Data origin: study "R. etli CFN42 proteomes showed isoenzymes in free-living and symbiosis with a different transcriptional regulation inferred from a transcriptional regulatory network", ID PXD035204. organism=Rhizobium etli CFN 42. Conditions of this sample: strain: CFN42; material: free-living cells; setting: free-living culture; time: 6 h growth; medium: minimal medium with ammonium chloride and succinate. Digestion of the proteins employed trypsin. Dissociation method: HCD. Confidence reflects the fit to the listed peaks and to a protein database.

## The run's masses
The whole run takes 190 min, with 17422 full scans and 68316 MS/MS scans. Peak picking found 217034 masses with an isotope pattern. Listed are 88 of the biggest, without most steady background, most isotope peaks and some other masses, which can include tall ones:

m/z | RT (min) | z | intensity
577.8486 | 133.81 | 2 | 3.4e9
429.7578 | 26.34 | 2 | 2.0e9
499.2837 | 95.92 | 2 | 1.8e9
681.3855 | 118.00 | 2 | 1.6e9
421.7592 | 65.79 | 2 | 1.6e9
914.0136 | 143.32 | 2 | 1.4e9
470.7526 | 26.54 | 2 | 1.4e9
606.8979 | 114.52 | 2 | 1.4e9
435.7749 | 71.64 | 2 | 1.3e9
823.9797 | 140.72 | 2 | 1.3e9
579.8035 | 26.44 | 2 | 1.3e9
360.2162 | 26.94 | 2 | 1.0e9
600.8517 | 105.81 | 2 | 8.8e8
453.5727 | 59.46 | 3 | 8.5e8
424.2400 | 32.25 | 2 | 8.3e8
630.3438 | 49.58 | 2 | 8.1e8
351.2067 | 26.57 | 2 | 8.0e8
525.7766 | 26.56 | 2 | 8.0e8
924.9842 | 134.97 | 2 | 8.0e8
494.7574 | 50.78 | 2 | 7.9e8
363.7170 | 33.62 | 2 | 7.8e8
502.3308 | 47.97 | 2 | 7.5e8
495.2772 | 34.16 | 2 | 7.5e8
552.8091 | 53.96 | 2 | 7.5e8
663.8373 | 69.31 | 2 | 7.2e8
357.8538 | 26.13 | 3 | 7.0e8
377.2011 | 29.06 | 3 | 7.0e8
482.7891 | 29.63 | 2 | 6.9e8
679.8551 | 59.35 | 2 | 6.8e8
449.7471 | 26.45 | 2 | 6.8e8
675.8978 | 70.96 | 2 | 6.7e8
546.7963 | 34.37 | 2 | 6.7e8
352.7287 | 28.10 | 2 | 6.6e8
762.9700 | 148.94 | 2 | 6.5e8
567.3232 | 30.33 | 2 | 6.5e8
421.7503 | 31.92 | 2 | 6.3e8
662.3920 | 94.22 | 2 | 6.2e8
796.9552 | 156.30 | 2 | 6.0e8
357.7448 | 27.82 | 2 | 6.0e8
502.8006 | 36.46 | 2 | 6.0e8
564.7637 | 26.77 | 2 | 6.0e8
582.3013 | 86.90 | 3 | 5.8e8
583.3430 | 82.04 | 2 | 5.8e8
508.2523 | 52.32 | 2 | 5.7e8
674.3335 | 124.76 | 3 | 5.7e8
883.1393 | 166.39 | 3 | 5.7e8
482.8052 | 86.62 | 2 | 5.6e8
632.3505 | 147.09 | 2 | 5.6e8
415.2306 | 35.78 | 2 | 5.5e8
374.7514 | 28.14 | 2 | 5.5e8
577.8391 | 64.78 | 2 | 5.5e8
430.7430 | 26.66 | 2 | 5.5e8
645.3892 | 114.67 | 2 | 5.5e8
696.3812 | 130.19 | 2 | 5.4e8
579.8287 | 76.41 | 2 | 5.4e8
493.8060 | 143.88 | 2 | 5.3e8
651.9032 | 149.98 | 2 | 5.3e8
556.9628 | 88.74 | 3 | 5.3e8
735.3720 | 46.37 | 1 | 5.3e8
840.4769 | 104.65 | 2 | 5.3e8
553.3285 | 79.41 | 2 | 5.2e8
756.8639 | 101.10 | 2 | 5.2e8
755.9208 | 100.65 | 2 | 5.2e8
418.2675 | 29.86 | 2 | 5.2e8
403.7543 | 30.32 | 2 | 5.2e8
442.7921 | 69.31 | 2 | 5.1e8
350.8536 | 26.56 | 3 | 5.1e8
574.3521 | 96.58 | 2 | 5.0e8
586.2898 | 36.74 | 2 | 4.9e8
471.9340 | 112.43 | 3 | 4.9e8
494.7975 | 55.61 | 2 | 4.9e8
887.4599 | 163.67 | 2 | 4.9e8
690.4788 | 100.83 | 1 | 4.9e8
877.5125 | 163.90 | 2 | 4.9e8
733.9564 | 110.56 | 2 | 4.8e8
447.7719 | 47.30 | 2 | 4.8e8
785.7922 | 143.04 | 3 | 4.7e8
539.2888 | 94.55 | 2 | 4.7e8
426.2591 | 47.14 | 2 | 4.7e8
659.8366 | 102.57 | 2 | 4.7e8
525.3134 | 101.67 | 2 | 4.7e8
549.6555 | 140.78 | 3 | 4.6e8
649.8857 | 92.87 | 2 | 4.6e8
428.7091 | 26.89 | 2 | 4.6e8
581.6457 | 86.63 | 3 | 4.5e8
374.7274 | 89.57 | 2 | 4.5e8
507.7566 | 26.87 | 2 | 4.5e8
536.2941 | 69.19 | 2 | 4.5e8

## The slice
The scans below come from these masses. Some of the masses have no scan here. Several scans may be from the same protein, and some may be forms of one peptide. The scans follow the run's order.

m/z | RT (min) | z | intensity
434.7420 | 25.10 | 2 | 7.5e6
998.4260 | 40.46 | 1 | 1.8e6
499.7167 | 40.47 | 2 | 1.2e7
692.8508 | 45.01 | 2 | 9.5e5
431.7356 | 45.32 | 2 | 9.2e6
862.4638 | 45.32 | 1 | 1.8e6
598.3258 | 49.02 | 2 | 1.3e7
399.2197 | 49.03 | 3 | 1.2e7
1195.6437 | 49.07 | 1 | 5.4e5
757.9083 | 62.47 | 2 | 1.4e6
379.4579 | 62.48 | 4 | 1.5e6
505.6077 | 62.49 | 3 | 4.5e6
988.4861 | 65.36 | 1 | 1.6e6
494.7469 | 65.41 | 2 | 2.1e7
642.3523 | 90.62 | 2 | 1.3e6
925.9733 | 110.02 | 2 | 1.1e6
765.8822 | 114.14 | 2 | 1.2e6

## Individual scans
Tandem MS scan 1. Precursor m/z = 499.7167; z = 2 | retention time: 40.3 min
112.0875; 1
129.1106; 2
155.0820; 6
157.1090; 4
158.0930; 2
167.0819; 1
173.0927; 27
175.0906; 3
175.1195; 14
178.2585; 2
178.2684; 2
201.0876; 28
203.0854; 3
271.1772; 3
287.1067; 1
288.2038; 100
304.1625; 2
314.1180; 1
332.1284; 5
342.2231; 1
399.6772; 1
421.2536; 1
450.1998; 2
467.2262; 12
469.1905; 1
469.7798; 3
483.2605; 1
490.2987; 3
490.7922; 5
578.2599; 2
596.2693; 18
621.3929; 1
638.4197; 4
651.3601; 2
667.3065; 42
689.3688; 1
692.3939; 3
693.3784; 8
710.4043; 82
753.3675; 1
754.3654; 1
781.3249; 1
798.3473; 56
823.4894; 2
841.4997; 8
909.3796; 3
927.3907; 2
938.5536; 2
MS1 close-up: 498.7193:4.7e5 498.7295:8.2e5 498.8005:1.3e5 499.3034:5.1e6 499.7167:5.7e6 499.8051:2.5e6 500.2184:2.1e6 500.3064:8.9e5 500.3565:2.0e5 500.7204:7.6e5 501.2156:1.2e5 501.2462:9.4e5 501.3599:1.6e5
Top hit: AEMAEYER, probability 0.99
Protein: non-specific protein-tyrosine kinase (pssP, Q2K589)
Peaks accounted for: {"175.1195": "y1", "304.1625": "y2", "467.2262": "y3", "596.2693": "y4", "667.3065": "y5", "798.3473": "y6", "399.6772": "y6²⁺", "927.3907": "y7", "201.0876": "b2", "332.1284": "b3", "157.1090": "y1-H2O", "158.0930": "y1-NH3", "450.1998": "y3-NH3", "578.2599": "y4-H2O", "781.3249": "y6-NH3", "909.3796": "y7-H2O", "314.1180": "b3-H2O", "173.0927": "a2", "175.0906": "int. MA-CO", "203.0854": "int. MA", "112.0875": "imm(R-NH3)"}

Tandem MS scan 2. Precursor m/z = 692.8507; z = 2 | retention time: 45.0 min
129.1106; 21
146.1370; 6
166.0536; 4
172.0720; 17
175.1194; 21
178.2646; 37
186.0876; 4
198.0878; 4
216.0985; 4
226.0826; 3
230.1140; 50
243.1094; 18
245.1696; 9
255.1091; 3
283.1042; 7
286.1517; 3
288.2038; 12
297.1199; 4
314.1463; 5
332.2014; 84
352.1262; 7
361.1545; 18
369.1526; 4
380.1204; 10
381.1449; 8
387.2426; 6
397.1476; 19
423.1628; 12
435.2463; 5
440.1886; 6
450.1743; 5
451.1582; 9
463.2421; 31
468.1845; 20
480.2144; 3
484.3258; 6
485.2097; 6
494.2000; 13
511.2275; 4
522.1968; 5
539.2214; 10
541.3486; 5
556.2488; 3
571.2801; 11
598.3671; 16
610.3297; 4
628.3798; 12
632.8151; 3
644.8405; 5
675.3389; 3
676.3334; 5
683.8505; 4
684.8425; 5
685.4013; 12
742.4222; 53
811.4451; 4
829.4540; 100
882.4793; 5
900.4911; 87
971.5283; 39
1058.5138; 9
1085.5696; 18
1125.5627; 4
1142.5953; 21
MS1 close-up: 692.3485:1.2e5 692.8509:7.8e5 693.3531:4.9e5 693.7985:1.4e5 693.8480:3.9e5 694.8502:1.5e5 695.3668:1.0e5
Top hit: GNAGNAASGSGGPVLR, probability 0.98
Protein: YscD/Y4YQ C-terminal domain-containing protein (RHE_PD00064, Q8KKZ4)
Peaks accounted for: {"175.1194": "y1", "288.2038": "y2", "484.3258": "y4", "541.3486": "y5", "598.3671": "y6", "685.4013": "y7", "742.4222": "y8", "829.4540": "y9", "900.4911": "y10", "971.5283": "y11", "1085.5696": "y12", "1142.5953": "y13", "172.0720": "b2", "243.1094": "b3", "485.2097": "b6", "556.2488": "b7", "811.4451": "y9-H2O", "882.4793": "y10-H2O", "1125.5627": "y13-NH3", "226.0826": "b3-NH3", "283.1042": "b4-NH3", "397.1476": "b5-NH3", "468.1845": "b6-NH3", "539.2214": "b7-NH3", "683.8505": "prec-H2O²⁺", "186.0876": "int. NA", "198.0878": "int. ASG-H2O", "216.0985": "int. ASG", "230.1140": "int. AAS", "314.1463": "int. AGNA"}

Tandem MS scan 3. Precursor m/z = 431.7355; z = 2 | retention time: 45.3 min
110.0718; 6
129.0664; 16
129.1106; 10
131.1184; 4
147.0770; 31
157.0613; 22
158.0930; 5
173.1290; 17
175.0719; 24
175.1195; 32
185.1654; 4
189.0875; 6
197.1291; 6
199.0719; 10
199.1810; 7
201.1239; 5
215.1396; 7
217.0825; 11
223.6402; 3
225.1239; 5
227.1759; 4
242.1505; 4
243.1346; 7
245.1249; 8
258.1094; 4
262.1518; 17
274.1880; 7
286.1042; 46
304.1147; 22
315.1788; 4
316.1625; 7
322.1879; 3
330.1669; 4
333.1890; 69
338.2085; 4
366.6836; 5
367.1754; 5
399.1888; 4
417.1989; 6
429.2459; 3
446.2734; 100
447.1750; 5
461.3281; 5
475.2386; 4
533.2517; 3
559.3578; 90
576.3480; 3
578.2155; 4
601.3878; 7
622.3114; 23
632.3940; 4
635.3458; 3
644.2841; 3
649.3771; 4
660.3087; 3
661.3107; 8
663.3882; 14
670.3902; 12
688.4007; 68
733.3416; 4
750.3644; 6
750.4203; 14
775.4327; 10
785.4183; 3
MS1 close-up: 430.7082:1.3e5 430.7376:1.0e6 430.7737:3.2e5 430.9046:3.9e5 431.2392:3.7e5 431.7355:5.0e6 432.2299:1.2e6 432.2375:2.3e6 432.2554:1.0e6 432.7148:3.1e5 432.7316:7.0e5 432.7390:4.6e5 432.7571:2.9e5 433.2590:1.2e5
Top hit: SSELLASR, probability 0.99
Protein: non-specific protein-tyrosine kinase (pssP, Q2K589)
Peaks accounted for: {"175.1195": "y1", "262.1518": "y2", "333.1890": "y3", "446.2734": "y4", "223.6402": "y4²⁺", "559.3578": "y5", "688.4007": "y6", "775.4327": "y7", "175.0719": "b2", "304.1147": "b3", "417.1989": "b4", "158.0930": "y1-NH3", "245.1249": "y2-NH3", "315.1788": "y3-H2O", "316.1625": "y3-NH3", "429.2459": "y4-NH3", "670.3902": "y6-H2O", "157.0613": "b2-H2O", "286.1042": "b3-H2O", "399.1888": "b4-H2O", "147.0770": "a2", "189.0875": "int. SE-CO", "199.0719": "int. SE-H2O", "199.1810": "int. LL-CO", "215.1396": "int. EL-CO", "217.0825": "int. SE", "225.1239": "int. EL-H2O", "227.1759": "int. LL", "243.1346": "int. EL", "330.1669": "int. SEL"}

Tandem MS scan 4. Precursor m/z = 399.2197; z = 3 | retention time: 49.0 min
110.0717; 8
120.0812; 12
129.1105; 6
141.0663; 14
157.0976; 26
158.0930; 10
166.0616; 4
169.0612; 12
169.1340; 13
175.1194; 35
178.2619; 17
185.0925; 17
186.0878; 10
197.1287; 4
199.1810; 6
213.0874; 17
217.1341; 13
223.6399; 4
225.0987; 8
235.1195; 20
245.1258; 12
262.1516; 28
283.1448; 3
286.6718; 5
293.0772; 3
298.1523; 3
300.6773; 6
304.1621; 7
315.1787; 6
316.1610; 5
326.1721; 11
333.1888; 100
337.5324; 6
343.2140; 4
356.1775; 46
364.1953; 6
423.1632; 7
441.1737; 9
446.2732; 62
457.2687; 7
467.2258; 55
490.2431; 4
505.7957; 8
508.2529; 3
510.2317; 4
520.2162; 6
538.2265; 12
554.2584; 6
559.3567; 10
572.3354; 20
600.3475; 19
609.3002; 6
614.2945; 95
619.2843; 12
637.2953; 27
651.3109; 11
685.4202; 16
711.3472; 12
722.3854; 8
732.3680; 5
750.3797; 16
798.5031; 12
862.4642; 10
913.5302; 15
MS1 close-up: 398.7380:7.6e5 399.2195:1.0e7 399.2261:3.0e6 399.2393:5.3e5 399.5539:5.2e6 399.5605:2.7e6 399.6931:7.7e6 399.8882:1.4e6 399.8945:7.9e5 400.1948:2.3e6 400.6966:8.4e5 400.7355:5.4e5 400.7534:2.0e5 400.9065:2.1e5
Against scan 3, the neutral mass is about 333.18 Da heavier. The peaks in common include that scan's y1, y2, y3, y4, y4²⁺ and y5. Moved by the same mass: that scan's b2 to 508.2529 (b5 here), b3 to 637.2953 (b6 here), b4 to 750.3797 (b7 here).
Top hit: VPHSSELLASR, probability 0.99
Protein: non-specific protein-tyrosine kinase (pssP, Q2K589)
Peaks accounted for: {"175.1194": "y1", "262.1516": "y2", "333.1888": "y3", "446.2732": "y4", "223.6399": "y4²⁺", "559.3567": "y5", "862.4642": "y8", "197.1287": "b2", "508.2529": "b5", "637.2953": "b6", "750.3797": "b7", "158.0930": "y1-NH3", "245.1258": "y2-NH3", "315.1787": "y3-H2O", "316.1610": "y3-NH3", "490.2431": "b5-H2O", "619.2843": "b6-H2O", "732.3680": "b7-H2O", "169.1340": "a2", "609.3002": "a6", "722.3854": "a7", "441.1737": "int. HSSE", "538.2265": "int. PHSSE", "651.3109": "int. PHSSEL", "110.0717": "imm(H)"}

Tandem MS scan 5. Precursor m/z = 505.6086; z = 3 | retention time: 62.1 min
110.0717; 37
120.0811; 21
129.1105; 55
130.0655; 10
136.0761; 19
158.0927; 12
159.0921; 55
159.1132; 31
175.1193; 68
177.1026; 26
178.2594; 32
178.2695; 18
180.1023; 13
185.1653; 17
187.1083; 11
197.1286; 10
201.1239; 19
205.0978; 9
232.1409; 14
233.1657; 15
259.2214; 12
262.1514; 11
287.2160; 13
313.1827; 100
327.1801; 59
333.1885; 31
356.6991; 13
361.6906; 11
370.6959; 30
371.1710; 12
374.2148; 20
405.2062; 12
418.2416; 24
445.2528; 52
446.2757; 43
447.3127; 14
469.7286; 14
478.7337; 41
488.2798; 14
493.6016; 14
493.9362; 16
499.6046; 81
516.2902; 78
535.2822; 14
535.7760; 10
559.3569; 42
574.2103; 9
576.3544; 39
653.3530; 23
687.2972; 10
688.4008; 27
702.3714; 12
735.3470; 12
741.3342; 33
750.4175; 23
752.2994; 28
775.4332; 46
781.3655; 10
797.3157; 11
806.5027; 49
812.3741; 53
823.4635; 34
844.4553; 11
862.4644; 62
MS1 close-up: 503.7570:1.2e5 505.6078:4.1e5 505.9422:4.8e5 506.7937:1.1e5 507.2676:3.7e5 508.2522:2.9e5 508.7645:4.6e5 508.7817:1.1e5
Compared with scan 4, this peptide measures about 319.17 Da heavier. Shared peaks include scan 4's y1, y2, y3, y4, y5 and y8. Shifted by that mass: scan 4's b2 to 516.2902 (b4 here).
Top hit: YRVPHSSELLASR, probability 0.99
Protein: non-specific protein-tyrosine kinase (pssP, Q2K589)
Peaks accounted for: {"175.1193": "y1", "262.1514": "y2", "333.1885": "y3", "446.2757": "y4", "559.3569": "y5", "688.4008": "y6", "775.4332": "y7", "862.4644": "y8", "516.2902": "b4", "653.3530": "b5", "327.1801": "b5²⁺", "370.6959": "b6²⁺", "478.7337": "b8²⁺", "158.0927": "y1-NH3", "844.4553": "y8-H2O", "361.6906": "b6-H2O²⁺", "405.2062": "b7-H2O²⁺", "469.7286": "b8-H2O²⁺", "499.6046": "prec-H2O³⁺", "197.1286": "int. VP", "110.0717": "imm(H)", "136.0761": "imm(Y)"}

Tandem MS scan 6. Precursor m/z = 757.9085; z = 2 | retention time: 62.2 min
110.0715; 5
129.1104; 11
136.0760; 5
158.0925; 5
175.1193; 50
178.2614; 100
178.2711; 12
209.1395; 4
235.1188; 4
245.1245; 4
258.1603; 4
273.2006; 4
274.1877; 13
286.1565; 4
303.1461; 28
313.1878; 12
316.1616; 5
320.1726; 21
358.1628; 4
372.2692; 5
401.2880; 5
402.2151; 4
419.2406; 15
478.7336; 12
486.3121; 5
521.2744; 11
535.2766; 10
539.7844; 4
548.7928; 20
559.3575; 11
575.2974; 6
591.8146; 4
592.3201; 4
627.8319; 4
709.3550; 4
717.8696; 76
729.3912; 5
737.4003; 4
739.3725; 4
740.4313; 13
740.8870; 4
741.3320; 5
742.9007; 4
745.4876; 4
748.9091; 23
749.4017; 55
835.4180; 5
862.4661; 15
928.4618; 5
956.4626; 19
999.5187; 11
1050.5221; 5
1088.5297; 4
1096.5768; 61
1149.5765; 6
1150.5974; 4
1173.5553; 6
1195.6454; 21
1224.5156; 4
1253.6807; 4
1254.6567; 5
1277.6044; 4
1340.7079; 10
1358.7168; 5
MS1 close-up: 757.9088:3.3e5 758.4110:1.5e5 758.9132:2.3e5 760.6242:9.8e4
The same neutral mass as scan 5, in a different charge state and at about the same time. Shared peaks include that scan's b8²⁺, y1, y5 and y8.
Top hit: YRVPHSSELLASR, probability 0.99
Protein: non-specific protein-tyrosine kinase (pssP, Q2K589)
Peaks accounted for: {"175.1193": "y1", "559.3575": "y5", "862.4661": "y8", "999.5187": "y9", "1096.5768": "y10", "548.7928": "y10²⁺", "1195.6454": "y11", "320.1726": "b2", "419.2406": "b3", "956.4626": "b8", "478.7336": "b8²⁺", "535.2766": "b9²⁺", "591.8146": "b10²⁺", "1340.7079": "b12", "158.0925": "y1-NH3", "245.1245": "y2-NH3", "316.1616": "y3-NH3", "539.7844": "y10-H2O²⁺", "303.1461": "b2-NH3", "402.2151": "b3-NH3", "928.4618": "a8", "748.9091": "prec-H2O²⁺", "749.4017": "prec-NH3²⁺", "235.1188": "int. PH", "110.0715": "imm(H)", "136.0760": "imm(Y)", "592.3201": "b10²⁺ isotope"}

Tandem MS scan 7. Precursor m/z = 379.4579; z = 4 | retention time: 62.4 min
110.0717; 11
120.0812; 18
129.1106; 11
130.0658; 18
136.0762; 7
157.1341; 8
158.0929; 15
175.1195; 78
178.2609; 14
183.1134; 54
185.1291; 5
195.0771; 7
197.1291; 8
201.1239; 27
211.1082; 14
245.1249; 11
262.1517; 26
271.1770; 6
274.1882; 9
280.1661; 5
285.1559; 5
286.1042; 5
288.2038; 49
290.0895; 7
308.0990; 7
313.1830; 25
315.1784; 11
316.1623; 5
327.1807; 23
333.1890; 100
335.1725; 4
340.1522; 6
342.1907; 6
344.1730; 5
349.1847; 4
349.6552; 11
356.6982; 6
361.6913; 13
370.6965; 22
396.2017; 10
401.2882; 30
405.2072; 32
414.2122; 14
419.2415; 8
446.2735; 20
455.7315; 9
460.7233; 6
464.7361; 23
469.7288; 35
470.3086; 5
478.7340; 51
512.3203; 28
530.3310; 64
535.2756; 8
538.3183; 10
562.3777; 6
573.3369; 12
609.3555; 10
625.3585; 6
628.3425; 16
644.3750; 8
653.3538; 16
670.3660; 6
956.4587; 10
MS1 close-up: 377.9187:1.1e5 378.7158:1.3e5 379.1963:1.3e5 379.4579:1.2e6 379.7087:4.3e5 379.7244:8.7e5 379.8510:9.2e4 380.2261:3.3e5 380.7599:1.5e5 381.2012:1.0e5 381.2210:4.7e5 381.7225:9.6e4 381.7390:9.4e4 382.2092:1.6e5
Same neutral mass as scan 6, in a different charge state and at about the same time. The peaks in common include that scan's b3, b8, b8²⁺, b9²⁺ and y1.
Top hit: YRVPHSSELLASR, probability 0.99
Protein: non-specific protein-tyrosine kinase (pssP, Q2K589)
Peaks accounted for: {"175.1195": "y1", "262.1517": "y2", "333.1890": "y3", "446.2735": "y4", "419.2415": "b3", "653.3538": "b5", "327.1807": "b5²⁺", "370.6965": "b6²⁺", "414.2122": "b7²⁺", "956.4587": "b8", "478.7340": "b8²⁺", "535.2756": "b9²⁺", "158.0929": "y1-NH3", "245.1249": "y2-NH3", "315.1784": "y3-H2O", "316.1623": "y3-NH3", "271.1770": "y5-H2O²⁺", "361.6913": "b6-H2O²⁺", "405.2072": "b7-H2O²⁺", "469.7288": "b8-H2O²⁺", "625.3585": "a5", "157.1341": "int. LA-CO", "185.1291": "int. LA", "197.1291": "int. VP", "110.0717": "imm(H)", "136.0762": "imm(Y)"}

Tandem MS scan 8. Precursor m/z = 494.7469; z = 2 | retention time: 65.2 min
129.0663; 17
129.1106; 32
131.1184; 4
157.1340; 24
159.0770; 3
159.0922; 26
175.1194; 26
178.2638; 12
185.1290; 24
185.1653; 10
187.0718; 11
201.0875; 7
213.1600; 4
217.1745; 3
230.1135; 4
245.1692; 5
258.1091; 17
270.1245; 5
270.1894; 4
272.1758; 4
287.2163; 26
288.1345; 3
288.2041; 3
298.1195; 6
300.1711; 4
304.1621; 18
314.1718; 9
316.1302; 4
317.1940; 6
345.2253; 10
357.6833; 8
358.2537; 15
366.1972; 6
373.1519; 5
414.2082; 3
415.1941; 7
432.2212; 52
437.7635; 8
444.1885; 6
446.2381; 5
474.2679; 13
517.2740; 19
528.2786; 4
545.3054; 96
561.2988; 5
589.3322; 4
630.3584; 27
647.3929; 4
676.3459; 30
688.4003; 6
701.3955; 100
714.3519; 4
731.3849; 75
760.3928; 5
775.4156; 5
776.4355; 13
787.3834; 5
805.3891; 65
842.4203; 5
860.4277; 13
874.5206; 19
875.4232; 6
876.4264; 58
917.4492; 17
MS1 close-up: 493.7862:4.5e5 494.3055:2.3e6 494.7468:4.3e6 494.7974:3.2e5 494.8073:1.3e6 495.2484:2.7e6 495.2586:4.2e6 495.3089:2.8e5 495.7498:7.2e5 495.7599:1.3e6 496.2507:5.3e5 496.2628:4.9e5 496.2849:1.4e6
Top hit: AGEWLQER, probability 0.99
Protein: non-specific protein-tyrosine kinase (pssP, Q2K589)
Peaks accounted for: {"175.1194": "y1", "304.1621": "y2", "432.2212": "y3", "545.3054": "y4", "731.3849": "y5", "366.1972": "y5²⁺", "860.4277": "y6", "917.4492": "y7", "129.0663": "b2", "258.1091": "b3", "444.1885": "b4", "414.2082": "y3-H2O", "415.1941": "y3-NH3", "528.2786": "y4-NH3", "714.3519": "y5-NH3", "357.6833": "y5-NH3²⁺", "842.4203": "y6-H2O", "230.1135": "a3", "373.1519": "int. GEW", "159.0922": "imm(W)"}

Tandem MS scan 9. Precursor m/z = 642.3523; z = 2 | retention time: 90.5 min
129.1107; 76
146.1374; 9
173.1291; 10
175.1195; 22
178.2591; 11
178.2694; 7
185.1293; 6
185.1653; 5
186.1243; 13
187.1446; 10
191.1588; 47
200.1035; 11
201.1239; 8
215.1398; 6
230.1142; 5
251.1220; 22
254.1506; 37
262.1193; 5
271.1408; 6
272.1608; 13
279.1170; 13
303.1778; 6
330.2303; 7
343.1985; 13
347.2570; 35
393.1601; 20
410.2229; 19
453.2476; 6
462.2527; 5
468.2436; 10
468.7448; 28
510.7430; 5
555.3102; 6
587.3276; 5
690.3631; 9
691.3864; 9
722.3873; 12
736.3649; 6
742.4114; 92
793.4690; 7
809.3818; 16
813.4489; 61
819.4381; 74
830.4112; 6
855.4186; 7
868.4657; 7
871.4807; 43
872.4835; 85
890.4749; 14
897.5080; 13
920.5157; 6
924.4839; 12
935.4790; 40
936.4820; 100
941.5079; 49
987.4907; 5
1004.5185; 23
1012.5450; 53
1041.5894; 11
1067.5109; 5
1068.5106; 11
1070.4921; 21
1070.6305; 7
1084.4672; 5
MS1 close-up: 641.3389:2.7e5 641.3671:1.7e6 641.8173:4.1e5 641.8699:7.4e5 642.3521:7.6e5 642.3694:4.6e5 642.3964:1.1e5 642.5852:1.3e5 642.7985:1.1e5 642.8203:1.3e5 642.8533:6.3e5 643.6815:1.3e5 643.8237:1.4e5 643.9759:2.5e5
Top hit: ASIAQAPVELER, probability 0.90
Protein: Iron(III) ABC transporter, permease protein (sfuB, Q2K2Y5)
Peaks accounted for: {"175.1195": "y1", "742.4114": "y6", "813.4489": "y7", "941.5079": "y8", "1012.5450": "y9", "272.1608": "b3", "343.1985": "b4", "924.4839": "y8-NH3", "462.2527": "y8-H2O²⁺", "254.1506": "b3-H2O", "453.2476": "b5-H2O", "271.1408": "int. AQA"}

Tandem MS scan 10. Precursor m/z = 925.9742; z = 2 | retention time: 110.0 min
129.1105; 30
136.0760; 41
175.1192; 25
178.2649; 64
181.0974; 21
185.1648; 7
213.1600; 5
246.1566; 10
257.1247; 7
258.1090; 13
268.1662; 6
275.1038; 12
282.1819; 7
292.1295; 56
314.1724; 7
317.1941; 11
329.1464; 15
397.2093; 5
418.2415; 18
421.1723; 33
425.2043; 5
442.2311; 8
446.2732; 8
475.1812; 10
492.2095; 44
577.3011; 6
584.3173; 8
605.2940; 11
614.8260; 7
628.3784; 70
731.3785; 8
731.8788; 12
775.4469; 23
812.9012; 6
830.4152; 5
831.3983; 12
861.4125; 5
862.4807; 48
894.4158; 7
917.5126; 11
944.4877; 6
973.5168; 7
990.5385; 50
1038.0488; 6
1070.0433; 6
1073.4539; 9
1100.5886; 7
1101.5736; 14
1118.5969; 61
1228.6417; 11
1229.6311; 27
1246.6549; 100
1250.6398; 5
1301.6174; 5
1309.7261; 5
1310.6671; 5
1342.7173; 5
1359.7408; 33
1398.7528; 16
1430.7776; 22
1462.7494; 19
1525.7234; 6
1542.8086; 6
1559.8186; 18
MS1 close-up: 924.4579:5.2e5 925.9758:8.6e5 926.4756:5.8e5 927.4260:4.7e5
Top hit: YQEAIQQQSFPITAAR, probability 0.99
Protein: non-specific protein-tyrosine kinase (pssP, Q2K589)
Peaks accounted for: {"175.1192": "y1", "246.1566": "y2", "317.1941": "y3", "418.2415": "y4", "628.3784": "y6", "775.4469": "y7", "862.4807": "y8", "990.5385": "y9", "1118.5969": "y10", "1246.6549": "y11", "1359.7408": "y12", "1430.7776": "y13", "1559.8186": "y14", "292.1295": "b2", "421.1723": "b3", "492.2095": "b4", "605.2940": "b5", "861.4125": "b7", "973.5168": "y9-NH3", "1100.5886": "y10-H2O", "1101.5736": "y10-NH3", "1228.6417": "y11-H2O", "1229.6311": "y11-NH3", "614.8260": "y11-H2O²⁺", "1342.7173": "y12-NH3", "275.1038": "b2-NH3", "475.1812": "b4-NH3", "577.3011": "a5", "257.1247": "int. QQ", "258.1090": "int. QE", "314.1724": "int. EAI", "329.1464": "int. QEA", "442.2311": "int. QEAI", "136.0760": "imm(Y)"}

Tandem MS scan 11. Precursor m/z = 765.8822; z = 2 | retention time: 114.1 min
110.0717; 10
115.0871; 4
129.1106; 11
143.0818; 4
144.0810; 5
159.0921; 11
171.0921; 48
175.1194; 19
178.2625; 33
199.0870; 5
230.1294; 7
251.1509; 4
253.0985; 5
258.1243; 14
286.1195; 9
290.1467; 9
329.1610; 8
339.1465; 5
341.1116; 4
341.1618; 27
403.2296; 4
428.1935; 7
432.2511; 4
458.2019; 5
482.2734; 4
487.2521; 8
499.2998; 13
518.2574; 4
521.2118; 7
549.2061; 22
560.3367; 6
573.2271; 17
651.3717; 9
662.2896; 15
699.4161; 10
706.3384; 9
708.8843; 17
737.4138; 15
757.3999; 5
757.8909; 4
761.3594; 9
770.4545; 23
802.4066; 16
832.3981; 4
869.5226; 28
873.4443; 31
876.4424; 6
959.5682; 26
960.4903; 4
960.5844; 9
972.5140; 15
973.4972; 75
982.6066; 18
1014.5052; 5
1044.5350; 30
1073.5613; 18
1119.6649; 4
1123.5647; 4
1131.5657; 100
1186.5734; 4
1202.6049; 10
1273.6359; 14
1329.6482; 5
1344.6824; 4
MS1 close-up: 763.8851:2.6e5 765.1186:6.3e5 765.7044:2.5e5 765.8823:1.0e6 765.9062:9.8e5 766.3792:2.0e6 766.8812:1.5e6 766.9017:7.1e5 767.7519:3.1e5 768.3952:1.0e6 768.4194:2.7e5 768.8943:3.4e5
Top hit: WAAETVAGNIDVER, probability 0.99
Protein: non-specific protein-tyrosine kinase (pssP, Q2K589)
Peaks accounted for: {"175.1194": "y1", "403.2296": "y3", "518.2574": "y4", "802.4066": "y7", "873.4443": "y8", "972.5140": "y9", "1073.5613": "y10", "1202.6049": "y11", "1273.6359": "y12", "1344.6824": "y13", "258.1243": "b2", "329.1610": "b3", "458.2019": "b4", "230.1294": "a2", "159.0921": "imm(W)"}

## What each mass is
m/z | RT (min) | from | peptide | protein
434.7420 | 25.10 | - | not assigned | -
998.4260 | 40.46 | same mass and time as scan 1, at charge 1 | AEMAEYER | pssP
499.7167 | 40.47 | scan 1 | AEMAEYER | pssP
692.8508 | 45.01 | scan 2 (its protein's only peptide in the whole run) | GNAGNAASGSGGPVLR | YscD/Y4YQ C-terminal domain-containing protein (Q8KKZ4) (rests on one peptide)
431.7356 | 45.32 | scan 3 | SSELLASR | pssP
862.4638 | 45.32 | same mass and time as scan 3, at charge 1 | SSELLASR | pssP
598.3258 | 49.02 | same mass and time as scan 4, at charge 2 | VPHSSELLASR | pssP
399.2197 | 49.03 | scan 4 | VPHSSELLASR | pssP
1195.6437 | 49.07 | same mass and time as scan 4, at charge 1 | VPHSSELLASR | pssP
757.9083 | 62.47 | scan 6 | YRVPHSSELLASR | pssP
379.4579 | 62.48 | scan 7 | YRVPHSSELLASR | pssP
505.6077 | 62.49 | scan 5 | YRVPHSSELLASR | pssP
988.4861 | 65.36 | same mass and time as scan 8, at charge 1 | AGEWLQER | pssP
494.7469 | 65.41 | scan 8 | AGEWLQER | pssP
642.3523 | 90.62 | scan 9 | ASIAQAPVELER | sfuB
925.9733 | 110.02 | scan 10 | YQEAIQQQSFPITAAR | pssP
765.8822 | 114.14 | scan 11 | WAAETVAGNIDVER | pssP

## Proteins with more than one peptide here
- Scans 1, 3, 4, 5, 6, 7, 8, 10 and 11: 7 peptides of non-specific protein-tyrosine kinase (pssP, Q2K589). These scans cover residues 161-174, 219-226, 343-350, 419-434 and 643-655 of its 758 residues.